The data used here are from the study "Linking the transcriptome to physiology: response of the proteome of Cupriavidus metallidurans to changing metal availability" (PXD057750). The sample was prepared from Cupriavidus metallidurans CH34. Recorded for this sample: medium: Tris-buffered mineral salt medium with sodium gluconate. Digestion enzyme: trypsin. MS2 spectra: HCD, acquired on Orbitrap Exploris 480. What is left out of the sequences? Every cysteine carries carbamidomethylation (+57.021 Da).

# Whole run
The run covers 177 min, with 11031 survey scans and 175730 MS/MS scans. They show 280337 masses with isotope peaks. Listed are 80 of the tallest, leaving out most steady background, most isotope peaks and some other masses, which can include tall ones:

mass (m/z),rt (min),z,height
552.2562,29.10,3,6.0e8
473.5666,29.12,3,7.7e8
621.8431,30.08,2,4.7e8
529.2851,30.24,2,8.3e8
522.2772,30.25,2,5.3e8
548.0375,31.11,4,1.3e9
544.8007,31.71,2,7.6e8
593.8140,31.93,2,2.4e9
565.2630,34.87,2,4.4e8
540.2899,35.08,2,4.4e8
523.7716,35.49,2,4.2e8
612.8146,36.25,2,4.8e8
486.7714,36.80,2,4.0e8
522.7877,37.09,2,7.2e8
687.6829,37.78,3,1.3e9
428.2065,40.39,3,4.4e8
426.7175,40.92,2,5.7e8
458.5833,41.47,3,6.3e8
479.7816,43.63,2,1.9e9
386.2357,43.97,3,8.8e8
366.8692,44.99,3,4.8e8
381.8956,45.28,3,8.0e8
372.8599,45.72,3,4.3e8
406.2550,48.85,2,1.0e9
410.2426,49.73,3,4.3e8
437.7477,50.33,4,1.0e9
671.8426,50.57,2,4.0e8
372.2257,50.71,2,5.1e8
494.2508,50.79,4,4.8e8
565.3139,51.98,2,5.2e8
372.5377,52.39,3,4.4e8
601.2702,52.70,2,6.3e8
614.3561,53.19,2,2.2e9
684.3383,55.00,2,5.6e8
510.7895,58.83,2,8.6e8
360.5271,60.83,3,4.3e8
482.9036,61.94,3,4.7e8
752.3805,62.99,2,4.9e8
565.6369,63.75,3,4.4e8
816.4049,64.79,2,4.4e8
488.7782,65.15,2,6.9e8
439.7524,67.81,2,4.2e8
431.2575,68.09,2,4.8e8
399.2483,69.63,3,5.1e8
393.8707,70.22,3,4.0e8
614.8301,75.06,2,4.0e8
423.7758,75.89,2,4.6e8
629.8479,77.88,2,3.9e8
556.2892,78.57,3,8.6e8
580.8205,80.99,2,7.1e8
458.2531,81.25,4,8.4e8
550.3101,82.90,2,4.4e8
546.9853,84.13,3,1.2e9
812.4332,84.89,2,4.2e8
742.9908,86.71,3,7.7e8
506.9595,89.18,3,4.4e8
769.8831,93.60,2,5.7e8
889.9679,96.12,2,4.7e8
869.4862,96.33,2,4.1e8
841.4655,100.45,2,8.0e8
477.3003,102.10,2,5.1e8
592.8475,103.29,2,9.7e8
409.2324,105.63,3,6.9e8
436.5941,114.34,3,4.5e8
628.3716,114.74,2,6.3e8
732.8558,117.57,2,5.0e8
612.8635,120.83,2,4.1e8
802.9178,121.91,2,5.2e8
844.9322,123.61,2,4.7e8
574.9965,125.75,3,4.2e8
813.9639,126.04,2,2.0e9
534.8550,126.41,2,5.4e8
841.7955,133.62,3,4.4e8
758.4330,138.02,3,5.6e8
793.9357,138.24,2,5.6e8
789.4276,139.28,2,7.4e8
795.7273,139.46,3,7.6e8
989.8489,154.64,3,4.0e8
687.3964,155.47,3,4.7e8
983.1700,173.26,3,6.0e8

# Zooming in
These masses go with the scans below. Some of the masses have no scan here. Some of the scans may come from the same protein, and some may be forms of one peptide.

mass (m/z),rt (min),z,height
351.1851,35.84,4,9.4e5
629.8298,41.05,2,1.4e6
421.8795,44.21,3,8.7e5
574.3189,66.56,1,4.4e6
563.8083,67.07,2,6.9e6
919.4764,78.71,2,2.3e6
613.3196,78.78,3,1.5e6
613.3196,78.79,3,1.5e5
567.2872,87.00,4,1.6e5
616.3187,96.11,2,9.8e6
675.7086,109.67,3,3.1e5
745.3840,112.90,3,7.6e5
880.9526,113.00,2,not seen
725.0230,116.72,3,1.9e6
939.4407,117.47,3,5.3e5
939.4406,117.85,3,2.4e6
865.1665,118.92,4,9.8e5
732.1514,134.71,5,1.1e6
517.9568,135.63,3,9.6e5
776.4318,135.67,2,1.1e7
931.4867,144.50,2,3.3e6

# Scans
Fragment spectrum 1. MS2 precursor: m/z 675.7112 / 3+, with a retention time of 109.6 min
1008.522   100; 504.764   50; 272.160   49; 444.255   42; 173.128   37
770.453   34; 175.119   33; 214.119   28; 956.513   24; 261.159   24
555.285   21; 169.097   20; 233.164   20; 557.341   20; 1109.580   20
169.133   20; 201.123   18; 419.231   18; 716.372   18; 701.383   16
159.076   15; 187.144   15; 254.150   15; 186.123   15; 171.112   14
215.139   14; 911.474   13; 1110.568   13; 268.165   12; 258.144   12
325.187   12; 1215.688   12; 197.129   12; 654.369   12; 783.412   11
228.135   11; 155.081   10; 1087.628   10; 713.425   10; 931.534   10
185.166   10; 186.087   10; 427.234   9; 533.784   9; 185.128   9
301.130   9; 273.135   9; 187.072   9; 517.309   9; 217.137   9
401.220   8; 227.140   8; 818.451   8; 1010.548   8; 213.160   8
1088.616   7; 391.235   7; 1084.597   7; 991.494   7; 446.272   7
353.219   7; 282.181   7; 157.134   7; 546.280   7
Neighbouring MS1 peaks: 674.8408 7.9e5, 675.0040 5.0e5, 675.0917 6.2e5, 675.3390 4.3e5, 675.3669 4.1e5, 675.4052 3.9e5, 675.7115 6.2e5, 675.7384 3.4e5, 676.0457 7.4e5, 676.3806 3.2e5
Peak labels:
ion	m/z
y1 +R	175.119
y4 +ATV	446.272
y5 +A	517.309
y6 +H	654.369
y7 +E	783.412
y9 +GA	911.474
y10 +P	1008.522
y10(2+)	504.764
y11 +T	1109.580
y11(2+)	555.285
b2 +SA	159.076
b3 +I	272.160
b4 +F	419.231
y10-NH3	991.494
y11-H2O(2+)	546.280
b3-H2O	254.150
b4-H2O	401.220
a4	391.235
Assignment: SAIFIVATLTPGAEHAATVR
P(correct): 99%
Other contenders: n/a
From: Dyp-type peroxidase (Rmet_5572, Q1LBP5)
Probably mixed in: TVGIMLEPVQGEGGVIPATR [z=3] - b2 201.123, b3 258.144, y4 444.255, y5 557.341, y8 770.453, y10 956.513

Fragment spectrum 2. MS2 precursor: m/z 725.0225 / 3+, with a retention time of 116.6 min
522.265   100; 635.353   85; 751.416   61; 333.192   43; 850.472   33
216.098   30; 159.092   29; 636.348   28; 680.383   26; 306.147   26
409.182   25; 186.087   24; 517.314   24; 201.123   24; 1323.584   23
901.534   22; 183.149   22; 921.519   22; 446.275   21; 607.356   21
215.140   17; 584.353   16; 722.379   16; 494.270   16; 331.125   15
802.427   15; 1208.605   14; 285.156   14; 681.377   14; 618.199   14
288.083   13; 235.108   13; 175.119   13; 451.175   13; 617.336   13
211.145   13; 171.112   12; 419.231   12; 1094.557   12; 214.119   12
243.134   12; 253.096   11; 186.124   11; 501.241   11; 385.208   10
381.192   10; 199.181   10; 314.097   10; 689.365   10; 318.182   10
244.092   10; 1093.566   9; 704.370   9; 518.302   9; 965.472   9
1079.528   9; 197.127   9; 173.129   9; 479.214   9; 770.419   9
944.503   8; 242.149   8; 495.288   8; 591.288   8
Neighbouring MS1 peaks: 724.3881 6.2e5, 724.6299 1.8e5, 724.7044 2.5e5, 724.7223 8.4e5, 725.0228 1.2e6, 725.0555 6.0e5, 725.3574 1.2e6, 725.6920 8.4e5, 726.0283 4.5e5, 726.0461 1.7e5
Peak labels:
ion	m/z
y2 +WK	333.192
y3 +L	446.275
y4 +A	517.314
y5 +Y	680.383
y6 +A	751.416
y7 +V	850.472
y8 +A	921.519
y10 +GD	1093.566
y11 +D	1208.605
b2 +HN(deam)	253.096
b4 +GV	409.182
b5 +L	522.265
b6 +I	635.353
b6(2+)	318.182
b7 +S	722.379
b9 +QD	965.472
b13	1323.584
b6-H2O	617.336
b7-H2O	704.370
a5	494.270
a6	607.356
int AV	171.112
int IS-CO	173.129
int IS	201.123
int SQ	216.098
int AY	235.108
int AVA	242.149
int QD	244.092
int DDG	288.083
int AYA	306.147
int SQD	331.125
int N(deam)GVL	385.208
int AYAL	419.231
immonium W	159.092
Assignment: HN(deam)GVLISQDDGDAVAYALWK
P(correct): 98%
Other contenders: n/a
From: Large ribosomal subunit assembly factor BipA (bipA, Q1LLS3)

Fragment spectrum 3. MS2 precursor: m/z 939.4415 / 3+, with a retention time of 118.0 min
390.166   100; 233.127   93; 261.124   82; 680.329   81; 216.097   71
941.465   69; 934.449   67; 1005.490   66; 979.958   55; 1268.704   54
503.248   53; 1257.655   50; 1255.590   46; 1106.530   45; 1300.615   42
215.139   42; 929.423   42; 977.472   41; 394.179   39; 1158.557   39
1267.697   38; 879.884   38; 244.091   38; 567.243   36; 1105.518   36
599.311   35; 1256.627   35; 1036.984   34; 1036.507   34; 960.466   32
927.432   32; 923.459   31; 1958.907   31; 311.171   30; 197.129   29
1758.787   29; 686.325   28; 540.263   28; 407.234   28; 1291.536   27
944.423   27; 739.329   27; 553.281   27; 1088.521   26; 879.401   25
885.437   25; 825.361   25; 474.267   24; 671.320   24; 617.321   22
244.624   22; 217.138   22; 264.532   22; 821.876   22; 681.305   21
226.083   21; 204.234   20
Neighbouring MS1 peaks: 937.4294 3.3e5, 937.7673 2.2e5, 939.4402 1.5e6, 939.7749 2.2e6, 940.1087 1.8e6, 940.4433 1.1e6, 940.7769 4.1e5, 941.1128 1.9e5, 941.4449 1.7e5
Peak labels:
ion	m/z
y4	474.267
y9	977.472
y10 +Q	1105.518
y15(2+)	821.876
y16(2+) +D	879.401
b2 +NE	244.091
b8	960.466
b2-H2O	226.083
a2	216.097
y10 iso1	1106.530
Assignment: NEPYELLTVDVEDGHQGSVMEELGR
P(correct): 90%
Other contenders: n/a
From: Large ribosomal subunit assembly factor BipA (bipA, Q1LLS3)

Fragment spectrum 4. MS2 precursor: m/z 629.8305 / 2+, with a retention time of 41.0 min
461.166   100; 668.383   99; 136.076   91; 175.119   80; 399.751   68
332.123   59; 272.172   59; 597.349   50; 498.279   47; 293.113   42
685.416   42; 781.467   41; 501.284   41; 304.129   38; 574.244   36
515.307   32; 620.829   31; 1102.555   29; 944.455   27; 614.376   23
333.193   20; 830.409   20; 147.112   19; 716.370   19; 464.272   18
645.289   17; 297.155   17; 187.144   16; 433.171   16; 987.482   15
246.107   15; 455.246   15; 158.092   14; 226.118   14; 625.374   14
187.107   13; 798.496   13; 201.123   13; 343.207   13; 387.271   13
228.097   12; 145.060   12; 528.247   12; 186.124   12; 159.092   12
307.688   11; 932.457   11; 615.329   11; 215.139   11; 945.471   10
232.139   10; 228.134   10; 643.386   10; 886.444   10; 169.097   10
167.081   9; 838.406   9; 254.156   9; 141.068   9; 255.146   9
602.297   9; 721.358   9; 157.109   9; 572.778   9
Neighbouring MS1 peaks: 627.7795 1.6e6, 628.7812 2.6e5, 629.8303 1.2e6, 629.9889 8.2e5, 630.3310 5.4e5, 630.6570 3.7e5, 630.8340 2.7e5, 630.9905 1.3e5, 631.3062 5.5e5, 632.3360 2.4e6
Peak labels:
ion	m/z
y1 +R	175.119
y2 +P	272.172
y4 +SR	515.307
y5 +V	614.376
y5(2+)	307.688
y6 +A	685.416
y6(2+)	343.207
y7 +L	798.496
y7(2+)	399.751
y8(2+) +E	464.272
b3 +(pyro)-EGY	332.123
b4 +E	461.166
b5 +L	574.244
b6 +A	645.289
b9 +VSR	987.482
y1-H2O	157.109
y1-NH3	158.092
y2-NH3	255.146
y4-NH3	498.279
y5-NH3	597.349
y6-NH3	668.383
y7-NH3	781.467
a2	141.068
a3	304.129
a4	433.171
precursor-H2O(2+)	620.829
int VS-H2O	169.097
int VS	187.107
int YE	293.113
immonium Y	136.076
Assignment: (pyro)-EGYELAVSRPR
P(correct): 75%
Other contenders: n/a
From: Large ribosomal subunit assembly factor BipA (bipA, Q1LLS3), if the peptide is right

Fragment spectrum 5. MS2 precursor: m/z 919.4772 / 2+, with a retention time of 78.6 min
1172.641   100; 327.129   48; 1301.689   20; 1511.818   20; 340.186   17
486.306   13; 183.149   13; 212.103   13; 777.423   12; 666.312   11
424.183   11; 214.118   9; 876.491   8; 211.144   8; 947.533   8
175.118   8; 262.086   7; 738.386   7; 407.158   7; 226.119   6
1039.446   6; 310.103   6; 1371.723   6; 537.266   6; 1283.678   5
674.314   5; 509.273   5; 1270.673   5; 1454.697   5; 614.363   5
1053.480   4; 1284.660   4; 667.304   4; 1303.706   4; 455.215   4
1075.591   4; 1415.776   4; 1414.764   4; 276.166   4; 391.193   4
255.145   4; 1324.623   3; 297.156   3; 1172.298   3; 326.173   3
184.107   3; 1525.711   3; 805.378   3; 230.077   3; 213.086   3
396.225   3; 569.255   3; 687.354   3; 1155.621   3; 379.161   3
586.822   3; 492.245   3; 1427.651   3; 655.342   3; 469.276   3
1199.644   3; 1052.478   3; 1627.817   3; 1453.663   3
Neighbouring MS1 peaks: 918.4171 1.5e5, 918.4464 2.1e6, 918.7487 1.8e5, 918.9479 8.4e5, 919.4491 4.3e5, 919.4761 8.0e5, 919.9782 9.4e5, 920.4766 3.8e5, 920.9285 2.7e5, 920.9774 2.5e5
Peak labels:
ion	m/z
y1 +R	175.118
y2 +T	276.166
y4 +PI	486.306
y5 +Q	614.363
y6 +Y	777.423
y7 +V	876.491
y8 +A	947.533
y9 +Q	1075.591
y10 +P	1172.641
y10(2+)	586.822
y11 +E	1301.689
y12 +I	1414.764
y13 +P	1511.818
b2 +PN	212.103
b3 +D	327.129
b4 +P	424.183
b5 +I	537.266
b6 +E	666.312
y4-NH3	469.276
y10-NH3	1155.621
y11-H2O	1283.678
y11-NH3	1284.660
b3-NH3	310.103
b4-NH3	407.158
a2	184.107
a5	509.273
int PI-CO	183.149
int PI	211.144
int DP	213.086
int PQ	226.119
int ND	230.077
int PQA	297.156
int DPI	326.173
int PIE	340.186
int PQAV	396.225
int DPIE	455.215
y12 iso1	1415.776
Assignment: PNDPIEPQAVYQPITR
P(correct): 99%
Other contenders: n/a
From: Dyp-type peroxidase (Rmet_5572, Q1LBP5)

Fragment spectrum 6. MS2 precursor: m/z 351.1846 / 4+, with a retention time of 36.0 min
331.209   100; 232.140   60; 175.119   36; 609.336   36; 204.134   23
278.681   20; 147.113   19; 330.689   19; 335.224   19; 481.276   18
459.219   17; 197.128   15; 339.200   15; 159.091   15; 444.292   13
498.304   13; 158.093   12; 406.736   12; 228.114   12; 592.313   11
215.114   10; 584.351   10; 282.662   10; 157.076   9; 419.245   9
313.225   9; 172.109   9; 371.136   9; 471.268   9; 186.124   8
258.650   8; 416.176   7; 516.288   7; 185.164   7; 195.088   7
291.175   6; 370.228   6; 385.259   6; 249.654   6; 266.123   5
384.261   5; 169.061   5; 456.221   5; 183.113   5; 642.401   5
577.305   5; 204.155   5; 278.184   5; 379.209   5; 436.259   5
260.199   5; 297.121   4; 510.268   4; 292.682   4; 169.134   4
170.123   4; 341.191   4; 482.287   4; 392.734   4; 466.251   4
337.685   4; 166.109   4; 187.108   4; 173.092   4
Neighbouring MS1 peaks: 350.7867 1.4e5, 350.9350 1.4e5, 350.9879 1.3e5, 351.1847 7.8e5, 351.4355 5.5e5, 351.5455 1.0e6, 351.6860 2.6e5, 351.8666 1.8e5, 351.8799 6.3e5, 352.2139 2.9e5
Peak labels:
ion	m/z
y1 +K	147.113
y2 +G	204.134
y5 +ASD(-h2o)	459.219
b4	471.268
b5 +L	584.351
b5(2+)	292.682
b7(2+) +LD	406.736
y2-H2O	186.124
y2-NH3	187.108
Assignment: RKGELLDMASD(-h2o)GK
P(correct): 20%
Other contenders: RKGELLDMAS(-h2o)DGK, probability 20%
From: Large ribosomal subunit assembly factor BipA (bipA, Q1LLS3), if the peptide is right

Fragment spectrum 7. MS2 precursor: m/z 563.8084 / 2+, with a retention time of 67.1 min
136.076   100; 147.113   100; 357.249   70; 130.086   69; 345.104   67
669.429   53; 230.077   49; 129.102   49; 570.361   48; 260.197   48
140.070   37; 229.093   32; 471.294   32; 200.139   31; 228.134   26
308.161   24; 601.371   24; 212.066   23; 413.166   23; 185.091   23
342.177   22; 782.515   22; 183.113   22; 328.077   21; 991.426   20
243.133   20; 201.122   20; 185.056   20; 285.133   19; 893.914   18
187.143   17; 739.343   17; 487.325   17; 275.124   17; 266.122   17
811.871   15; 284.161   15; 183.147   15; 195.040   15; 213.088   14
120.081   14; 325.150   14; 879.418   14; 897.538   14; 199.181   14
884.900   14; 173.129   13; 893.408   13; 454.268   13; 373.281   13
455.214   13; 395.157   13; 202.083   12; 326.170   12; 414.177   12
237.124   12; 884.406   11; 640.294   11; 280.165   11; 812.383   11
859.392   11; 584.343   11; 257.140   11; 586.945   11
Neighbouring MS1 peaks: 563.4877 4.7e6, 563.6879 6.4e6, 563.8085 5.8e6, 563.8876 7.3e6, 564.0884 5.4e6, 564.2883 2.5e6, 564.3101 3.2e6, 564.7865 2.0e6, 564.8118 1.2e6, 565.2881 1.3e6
Peak labels:
ion	m/z
y1 +K	147.113
y2 +I	260.197
y3 +P	357.249
y4 +N	471.294
y5 +V	570.361
y6 +V	669.429
y7 +L	782.515
y8 +D	897.538
b2 +DN	230.077
b3 +D	345.104
y1-H2O	129.102
y1-NH3	130.086
y4-NH3	454.268
b2-H2O	212.066
b3-NH3	328.077
a2	202.083
Assignment: DNDLVVNPIK
P(correct): 99%
Other contenders: n/a
From: Large ribosomal subunit assembly factor BipA (bipA, Q1LLS3)

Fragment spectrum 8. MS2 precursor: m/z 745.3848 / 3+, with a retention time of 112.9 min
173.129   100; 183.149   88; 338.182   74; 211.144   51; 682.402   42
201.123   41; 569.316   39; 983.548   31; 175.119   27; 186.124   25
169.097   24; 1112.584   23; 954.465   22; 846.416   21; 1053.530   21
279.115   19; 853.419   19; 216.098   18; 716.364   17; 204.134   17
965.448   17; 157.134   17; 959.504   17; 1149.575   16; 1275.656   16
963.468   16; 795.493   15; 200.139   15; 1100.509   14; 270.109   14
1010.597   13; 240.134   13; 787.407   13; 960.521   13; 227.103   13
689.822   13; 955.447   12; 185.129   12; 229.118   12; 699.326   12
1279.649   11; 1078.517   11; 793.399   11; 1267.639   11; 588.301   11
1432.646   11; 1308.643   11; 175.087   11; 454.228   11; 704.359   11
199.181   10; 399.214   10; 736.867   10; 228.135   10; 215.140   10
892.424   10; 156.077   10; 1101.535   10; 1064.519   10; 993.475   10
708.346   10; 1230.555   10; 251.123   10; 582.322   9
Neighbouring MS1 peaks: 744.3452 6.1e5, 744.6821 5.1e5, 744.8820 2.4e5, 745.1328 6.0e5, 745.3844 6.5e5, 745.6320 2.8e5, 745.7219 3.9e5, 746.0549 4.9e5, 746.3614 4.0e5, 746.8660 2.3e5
Peak labels:
ion	m/z
y1 +R	175.119
y3 +HS	399.214
y5 +GI	569.316
y6 +I	682.402
y7 +I	795.493
y9 +GM	983.548
y10 +E	1112.584
y11 +Y	1275.656
b2 +MF	279.115
b8	846.416
b9 +L	959.504
b12 +YEG	1308.643
b16-NH3(2+)	853.419
a2	251.123
int PGD	270.109
int IHS	338.182
int PGDAL	454.228
Assignment: MFVKPGDALYEGMIIGIHSR
P(correct): 99%
Other contenders: n/a
From: Large ribosomal subunit assembly factor BipA (bipA, Q1LLS3)

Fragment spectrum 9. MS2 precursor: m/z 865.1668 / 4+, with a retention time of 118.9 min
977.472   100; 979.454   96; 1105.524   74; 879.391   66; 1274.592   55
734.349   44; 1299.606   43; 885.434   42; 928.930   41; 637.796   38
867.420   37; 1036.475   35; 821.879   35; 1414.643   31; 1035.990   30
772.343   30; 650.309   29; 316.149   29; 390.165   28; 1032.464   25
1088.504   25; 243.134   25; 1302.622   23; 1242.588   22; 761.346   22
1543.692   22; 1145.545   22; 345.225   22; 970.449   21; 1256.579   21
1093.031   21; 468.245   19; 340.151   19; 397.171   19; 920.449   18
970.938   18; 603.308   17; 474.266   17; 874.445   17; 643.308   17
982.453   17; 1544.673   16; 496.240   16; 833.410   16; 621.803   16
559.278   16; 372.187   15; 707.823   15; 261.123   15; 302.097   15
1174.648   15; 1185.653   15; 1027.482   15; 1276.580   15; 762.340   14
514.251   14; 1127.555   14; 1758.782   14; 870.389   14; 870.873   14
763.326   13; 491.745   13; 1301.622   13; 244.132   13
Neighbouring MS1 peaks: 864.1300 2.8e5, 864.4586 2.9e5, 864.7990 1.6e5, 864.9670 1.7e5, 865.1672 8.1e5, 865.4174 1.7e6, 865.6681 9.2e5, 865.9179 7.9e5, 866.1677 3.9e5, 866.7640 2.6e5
Against scan 3, the neutral mass is about 641.34 Da heavier. The peaks in common include scan 3's y4, y9, y10, y15(2+) and y16(2+). Shifted by that mass: scan 3's b2 to 885.434 (b8 here).
Peak labels:
ion	m/z
y3 +LGR	345.225
y4 +E	474.266
y5 +E	603.308
y6 +M	734.349
y7 +V	833.410
y8 +S	920.449
y9 +G	977.472
y10 +Q	1105.524
y11 +H	1242.588
y11(2+)	621.803
y12 +G	1299.606
y12(2+)	650.309
y13 +D	1414.643
y13(2+)	707.823
y14 +E	1543.692
y14(2+)	772.343
y15(2+) +V	821.879
y16(2+) +D	879.391
y17(2+) +V	928.930
y18(2+) +T	979.454
y19(2+) +L	1035.990
b2 +EI	243.134
b5 +DGV	514.251
b8 +KNE	885.434
b9(2+) +P	491.745
b10 +Y	1145.545
b11 +E	1274.592
b11(2+)	637.796
y10-NH3	1088.504
y16-H2O(2+)	870.389
y16-NH3(2+)	870.873
y18-H2O(2+)	970.449
y18-NH3(2+)	970.938
y19-NH3(2+)	1027.482
b3-H2O	340.151
b4-H2O	397.171
b5-H2O	496.240
b8-H2O	867.420
b11-H2O	1256.579
int PY	261.123
int EDG	302.097
int TVD	316.149
int KNE	372.187
int EPY	390.165
Assignment: EIDGVKNEPYELLTVDVEDGHQGSVMEELGR
P(correct): 99%
Other contenders: n/a
From: Large ribosomal subunit assembly factor BipA (bipA, Q1LLS3)

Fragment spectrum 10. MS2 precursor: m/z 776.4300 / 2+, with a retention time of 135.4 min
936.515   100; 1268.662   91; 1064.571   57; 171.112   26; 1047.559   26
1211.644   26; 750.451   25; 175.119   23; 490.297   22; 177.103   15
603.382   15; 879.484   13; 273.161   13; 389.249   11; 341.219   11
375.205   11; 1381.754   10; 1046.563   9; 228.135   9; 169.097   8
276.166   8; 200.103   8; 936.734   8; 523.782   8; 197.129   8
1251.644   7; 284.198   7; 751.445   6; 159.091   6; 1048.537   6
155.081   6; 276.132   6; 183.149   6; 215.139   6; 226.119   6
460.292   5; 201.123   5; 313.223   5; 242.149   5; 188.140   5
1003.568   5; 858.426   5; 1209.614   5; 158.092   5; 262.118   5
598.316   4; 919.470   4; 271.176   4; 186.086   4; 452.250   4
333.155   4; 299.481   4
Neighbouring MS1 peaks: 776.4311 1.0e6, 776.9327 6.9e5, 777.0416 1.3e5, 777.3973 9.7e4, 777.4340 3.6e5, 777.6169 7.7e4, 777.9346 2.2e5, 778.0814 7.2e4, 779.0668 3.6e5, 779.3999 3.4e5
Peak labels:
ion	m/z
y1 +R	175.119
y2 +T	276.166
y3 +L	389.249
y4 +T	490.297
y5 +L	603.382
y6 +F	750.451
y7 +E	879.484
y8 +G	936.515
y9 +Q	1064.571
y10 +F	1211.644
y11 +G	1268.662
y12 +I	1381.754
b2 +GL	171.112
b3 +I	284.198
b4 +G	341.219
y1-NH3	158.092
y9-H2O	1046.563
y9-NH3	1047.559
y9-H2O(2+)	523.782
y11-NH3	1251.644
a4	313.223
int QG	186.086
int LT-H2O	197.129
int LT	215.139
int FQ	276.132
int GFQ	333.155
Assignment: GLIGFQGEFLTLTR
P(correct): 99%
Other contenders: n/a
From: Large ribosomal subunit assembly factor BipA (bipA, Q1LLS3)

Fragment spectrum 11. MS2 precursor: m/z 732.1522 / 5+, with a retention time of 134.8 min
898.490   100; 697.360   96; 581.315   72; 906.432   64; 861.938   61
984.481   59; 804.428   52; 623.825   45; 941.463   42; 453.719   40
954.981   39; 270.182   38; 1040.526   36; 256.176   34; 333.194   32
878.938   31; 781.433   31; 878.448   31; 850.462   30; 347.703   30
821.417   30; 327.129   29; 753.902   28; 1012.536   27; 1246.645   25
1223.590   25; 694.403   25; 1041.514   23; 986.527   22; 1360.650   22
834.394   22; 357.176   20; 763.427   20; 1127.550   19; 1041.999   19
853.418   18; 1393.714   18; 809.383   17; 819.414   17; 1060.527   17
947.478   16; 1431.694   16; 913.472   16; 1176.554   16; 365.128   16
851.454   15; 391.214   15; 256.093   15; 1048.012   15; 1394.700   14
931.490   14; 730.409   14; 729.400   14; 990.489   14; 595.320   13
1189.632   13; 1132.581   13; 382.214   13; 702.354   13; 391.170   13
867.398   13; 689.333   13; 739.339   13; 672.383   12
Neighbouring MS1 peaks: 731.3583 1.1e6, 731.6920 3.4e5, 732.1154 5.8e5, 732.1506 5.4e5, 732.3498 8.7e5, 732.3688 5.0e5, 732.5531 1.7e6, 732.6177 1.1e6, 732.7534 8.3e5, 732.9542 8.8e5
Peak labels:
ion	m/z
y6	730.409
y8 +PA	898.490
y11 +GPH	1189.632
y11(2+)	595.320
y12 +G	1246.645
y12(2+)	623.825
y13 +F	1393.714
y13(2+)	697.360
y14(2+) +L	753.902
y15(2+) +T	804.428
y16(2+) +D	861.938
y17(2+) +W	954.981
y18(2+) +A	990.489
y19(2+) +D	1048.012
b2 +RV	256.176
b6	581.315
b7 +L	694.403
b7(2+)	347.703
b8 +S	781.433
b8(2+)	391.214
b9 +C	941.463
b10 +V	1040.526
y16-NH3(2+)	853.418
b8-H2O	763.427
b8-H2O(2+)	382.214
a9	913.472
a10	1012.536
int CGF	365.128
Assignment: RVPGGNLSCVCGFGTDAWDTLFGGPHPASLHAFR
P(correct): 99%
Other contenders: n/a
From: Dyp-type peroxidase (Rmet_5572, Q1LBP5)

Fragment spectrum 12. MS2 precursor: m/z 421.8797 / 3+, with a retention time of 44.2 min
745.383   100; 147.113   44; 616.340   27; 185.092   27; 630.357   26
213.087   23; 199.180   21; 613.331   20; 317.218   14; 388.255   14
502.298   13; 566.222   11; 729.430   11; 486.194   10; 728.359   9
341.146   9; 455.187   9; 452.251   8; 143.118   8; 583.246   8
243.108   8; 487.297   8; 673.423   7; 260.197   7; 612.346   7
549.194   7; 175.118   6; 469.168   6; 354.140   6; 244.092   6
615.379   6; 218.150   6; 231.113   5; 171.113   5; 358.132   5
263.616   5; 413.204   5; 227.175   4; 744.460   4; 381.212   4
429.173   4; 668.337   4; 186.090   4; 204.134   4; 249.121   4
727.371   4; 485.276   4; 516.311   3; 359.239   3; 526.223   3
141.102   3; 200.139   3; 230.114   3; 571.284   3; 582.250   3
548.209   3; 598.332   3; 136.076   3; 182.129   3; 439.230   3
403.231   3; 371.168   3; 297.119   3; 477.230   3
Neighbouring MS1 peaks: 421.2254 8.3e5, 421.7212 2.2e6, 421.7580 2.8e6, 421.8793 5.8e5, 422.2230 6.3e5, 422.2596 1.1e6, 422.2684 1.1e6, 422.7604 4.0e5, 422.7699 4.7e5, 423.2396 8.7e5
Peak labels:
ion	m/z
y1 +K	147.113
y2 +G	204.134
y5 +ASD	477.230
y5-H2O(2+)	230.114
Assignment: KGELLDMASDGK
P(correct): 90%
Other contenders: n/a
From: Large ribosomal subunit assembly factor BipA (bipA, Q1LLS3)
Probably mixed in: LLEQALR [z=2] - y1 175.118, b2 227.175, y3 359.239, y4 487.297, y5 616.340, y6 729.430

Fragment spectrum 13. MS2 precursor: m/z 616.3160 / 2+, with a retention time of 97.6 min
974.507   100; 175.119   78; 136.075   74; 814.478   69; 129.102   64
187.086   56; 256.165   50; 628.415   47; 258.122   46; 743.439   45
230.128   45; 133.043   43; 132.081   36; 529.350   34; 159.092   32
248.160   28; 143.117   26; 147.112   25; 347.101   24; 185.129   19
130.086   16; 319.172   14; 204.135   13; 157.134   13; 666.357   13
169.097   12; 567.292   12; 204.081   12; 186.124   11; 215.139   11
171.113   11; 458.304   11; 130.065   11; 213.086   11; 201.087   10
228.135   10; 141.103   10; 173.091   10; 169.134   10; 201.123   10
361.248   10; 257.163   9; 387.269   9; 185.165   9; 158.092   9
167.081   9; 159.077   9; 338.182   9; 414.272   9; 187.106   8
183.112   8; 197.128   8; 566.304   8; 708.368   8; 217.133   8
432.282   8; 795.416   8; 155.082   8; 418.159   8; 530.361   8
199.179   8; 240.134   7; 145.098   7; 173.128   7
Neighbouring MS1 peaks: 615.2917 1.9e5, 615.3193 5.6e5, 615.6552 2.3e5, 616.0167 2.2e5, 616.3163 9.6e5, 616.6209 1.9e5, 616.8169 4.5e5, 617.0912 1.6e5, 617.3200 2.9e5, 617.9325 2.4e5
Peak labels:
ion	m/z
y1 +R	175.119
y3 +LV	387.269
y4 +A	458.304
y5 +A	529.350
y6 +V	628.415
y7 +D	743.439
y8 +A	814.478
y9 +C	974.507
b2 +AW	258.122
b3 +C	418.159
y1-NH3	158.092
y2-NH3	257.163
a2	230.128
int AAL	256.165
int CAD	347.101
immonium C(cam)	133.043
immonium W	159.092
Assignment: AWCADVAALVR
P(correct): 99%
Other contenders: n/a
From: Dyp-type peroxidase (Rmet_5572, Q1LBP5)

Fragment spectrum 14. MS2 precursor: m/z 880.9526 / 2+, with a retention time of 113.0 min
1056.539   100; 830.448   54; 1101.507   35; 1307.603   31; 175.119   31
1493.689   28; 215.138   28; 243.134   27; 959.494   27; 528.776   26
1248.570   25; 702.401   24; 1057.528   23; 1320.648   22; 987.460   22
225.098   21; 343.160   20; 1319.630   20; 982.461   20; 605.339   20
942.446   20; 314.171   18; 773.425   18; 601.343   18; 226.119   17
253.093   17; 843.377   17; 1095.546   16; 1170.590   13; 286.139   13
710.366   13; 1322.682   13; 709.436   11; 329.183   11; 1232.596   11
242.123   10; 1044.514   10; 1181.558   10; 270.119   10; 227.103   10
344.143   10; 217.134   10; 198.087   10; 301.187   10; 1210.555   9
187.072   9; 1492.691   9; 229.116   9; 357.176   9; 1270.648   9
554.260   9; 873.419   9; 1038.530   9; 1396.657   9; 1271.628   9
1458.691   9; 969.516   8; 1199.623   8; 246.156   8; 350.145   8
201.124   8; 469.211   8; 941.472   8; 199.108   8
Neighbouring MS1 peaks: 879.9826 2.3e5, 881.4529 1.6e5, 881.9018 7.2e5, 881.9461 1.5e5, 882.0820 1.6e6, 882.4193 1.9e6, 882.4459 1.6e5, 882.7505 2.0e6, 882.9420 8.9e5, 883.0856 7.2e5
Peak labels:
ion	m/z
y1 +R	175.119
y5	605.339
y8 +FDD	982.461
y9 +I	1095.546
y10 +H	1232.596
b4	329.183
b12	1319.630
b3-H2O	198.087
a4	301.187
Assignment: GTGLISHIFDDYAPVR
P(correct): 90%
Other contenders: n/a
From: Large ribosomal subunit assembly factor BipA (bipA, Q1LLS3)

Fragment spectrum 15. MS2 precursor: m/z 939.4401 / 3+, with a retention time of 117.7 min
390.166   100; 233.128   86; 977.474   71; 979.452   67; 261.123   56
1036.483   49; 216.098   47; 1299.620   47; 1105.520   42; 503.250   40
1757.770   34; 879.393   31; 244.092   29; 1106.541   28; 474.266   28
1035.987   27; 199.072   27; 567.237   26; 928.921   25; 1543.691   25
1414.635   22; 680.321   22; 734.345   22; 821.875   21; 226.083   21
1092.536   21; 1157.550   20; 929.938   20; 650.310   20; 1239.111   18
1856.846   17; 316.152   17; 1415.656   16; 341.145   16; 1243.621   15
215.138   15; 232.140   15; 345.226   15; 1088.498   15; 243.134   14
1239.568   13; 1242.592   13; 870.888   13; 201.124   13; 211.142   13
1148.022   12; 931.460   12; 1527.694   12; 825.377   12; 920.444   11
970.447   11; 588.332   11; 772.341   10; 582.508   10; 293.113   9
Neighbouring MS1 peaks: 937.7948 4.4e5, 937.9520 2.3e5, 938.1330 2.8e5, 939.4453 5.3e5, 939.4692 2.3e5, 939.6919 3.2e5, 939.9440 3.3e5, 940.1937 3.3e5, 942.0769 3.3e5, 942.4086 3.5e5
Same precursor as scan 3 and at about the same time. The peaks in common include that scan's b2, y4, y9, y10, y15(2+) and y16(2+).
Peak labels:
ion	m/z
y2 +GR	232.140
y3 +L	345.226
y4 +E	474.266
y6 +ME	734.345
y8 +SV	920.444
y9 +G	977.474
y10 +Q	1105.520
y11 +H	1242.592
y12 +G	1299.620
y12(2+)	650.310
y13 +D	1414.635
y14 +E	1543.691
y14(2+)	772.341
y15(2+) +V	821.875
y16 +D	1757.770
y16(2+)	879.393
y17 +V	1856.846
y17(2+)	928.921
y18(2+) +T	979.452
y19(2+) +L	1035.987
y20(2+) +L	1092.536
b2 +NE	244.092
b3 +P	341.145
y10-NH3	1088.498
y16-NH3(2+)	870.888
y18-H2O(2+)	970.447
b2-H2O	226.083
b10-NH3	1157.550
a2	216.098
int TV	201.124
int LT	215.138
int PY-CO	233.128
int EL	243.134
int PY	261.123
int YE	293.113
int TVD	316.152
int EPY	390.166
int PYEL	503.250
y19(2+) iso1	1036.483
Assignment: NEPYELLTVDVEDGHQGSVMEELGR
P(correct): 99%
Other contenders: n/a
From: Large ribosomal subunit assembly factor BipA (bipA, Q1LLS3)

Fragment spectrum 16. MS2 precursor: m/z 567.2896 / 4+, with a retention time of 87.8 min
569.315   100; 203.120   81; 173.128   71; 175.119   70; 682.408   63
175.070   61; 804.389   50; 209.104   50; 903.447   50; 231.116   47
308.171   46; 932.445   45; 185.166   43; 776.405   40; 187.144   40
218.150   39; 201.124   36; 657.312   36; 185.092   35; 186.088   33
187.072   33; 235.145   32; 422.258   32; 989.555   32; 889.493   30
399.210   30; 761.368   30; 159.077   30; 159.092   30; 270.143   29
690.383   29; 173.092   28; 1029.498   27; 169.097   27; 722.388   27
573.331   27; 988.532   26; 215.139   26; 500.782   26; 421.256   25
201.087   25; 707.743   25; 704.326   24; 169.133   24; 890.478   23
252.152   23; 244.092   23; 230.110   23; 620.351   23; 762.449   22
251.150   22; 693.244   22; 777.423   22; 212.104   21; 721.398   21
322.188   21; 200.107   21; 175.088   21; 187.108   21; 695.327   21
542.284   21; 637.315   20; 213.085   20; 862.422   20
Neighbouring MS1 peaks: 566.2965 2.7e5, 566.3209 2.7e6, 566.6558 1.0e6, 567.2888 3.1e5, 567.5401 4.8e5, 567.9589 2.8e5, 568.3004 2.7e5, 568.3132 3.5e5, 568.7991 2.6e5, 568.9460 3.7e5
Compared with scan 8, the neutral mass is about 32.00 Da heavier. Shared peaks include scan 8's y1, y3, y5 and y6.
Peak labels:
ion	m/z
y1 +R	175.119
y3 +HS	399.210
y3(2+)	200.107
y5 +GI	569.315
y6 +I	682.408
b8	862.422
y11-H2O(2+)	637.315
Assignment: M(ox)FVKPGDALYEGM(ox)IIGIHSR
P(correct): 90%
Other contenders: n/a
From: Large ribosomal subunit assembly factor BipA (bipA, Q1LLS3)

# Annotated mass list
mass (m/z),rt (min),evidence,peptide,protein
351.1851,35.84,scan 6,RKGELLDMASD(-h2o)GK (only a guess),"bipA, if the peptide is right"
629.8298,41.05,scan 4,(pyro)-EGYELAVSRPR (uncertain),"bipA, if the peptide is right"
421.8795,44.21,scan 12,KGELLDMASDGK,bipA
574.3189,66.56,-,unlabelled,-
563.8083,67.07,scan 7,DNDLVVNPIK,bipA
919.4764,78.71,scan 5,PNDPIEPQAVYQPITR,Dyp-type peroxidase (Q1LBP5)
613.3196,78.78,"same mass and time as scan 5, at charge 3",PNDPIEPQAVYQPITR,Dyp-type peroxidase (Q1LBP5)
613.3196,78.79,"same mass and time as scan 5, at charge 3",PNDPIEPQAVYQPITR,Dyp-type peroxidase (Q1LBP5)
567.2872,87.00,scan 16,M(ox)FVKPGDALYEGM(ox)IIGIHSR,bipA
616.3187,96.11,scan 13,AWCADVAALVR,Dyp-type peroxidase (Q1LBP5)
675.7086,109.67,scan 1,SAIFIVATLTPGAEHAATVR,Dyp-type peroxidase (Q1LBP5)
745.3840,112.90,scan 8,MFVKPGDALYEGMIIGIHSR,bipA
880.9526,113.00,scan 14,GTGLISHIFDDYAPVR,bipA
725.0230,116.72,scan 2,HN(deam)GVLISQDDGDAVAYALWK,bipA
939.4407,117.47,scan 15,NEPYELLTVDVEDGHQGSVMEELGR,bipA
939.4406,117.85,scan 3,NEPYELLTVDVEDGHQGSVMEELGR,bipA
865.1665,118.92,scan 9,EIDGVKNEPYELLTVDVEDGHQGSVMEELGR,bipA
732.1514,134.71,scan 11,RVPGGNLSCVCGFGTDAWDTLFGGPHPASLHAFR,Dyp-type peroxidase (Q1LBP5)
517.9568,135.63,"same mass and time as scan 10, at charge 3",GLIGFQGEFLTLTR,bipA
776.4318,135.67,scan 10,GLIGFQGEFLTLTR,bipA
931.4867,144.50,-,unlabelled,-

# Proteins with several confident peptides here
- Scans 1, 5, 11 and 13: 4 peptides of Dyp-type peroxidase (Rmet_5572, Q1LBP5). These scans cover residues 2-48 and 53-86 of its 315 residues.
- Scans 2, 3, 7, 8, 9, 10, 12, 14, 15 and 16: 8 peptides of Large ribosomal subunit assembly factor BipA (bipA, Q1LLS3). These scans cover residues 392-422, 424-435, 448-477, 485-504 and 511-540 of its 607 residues. Scans 4 and 6 may belong here too.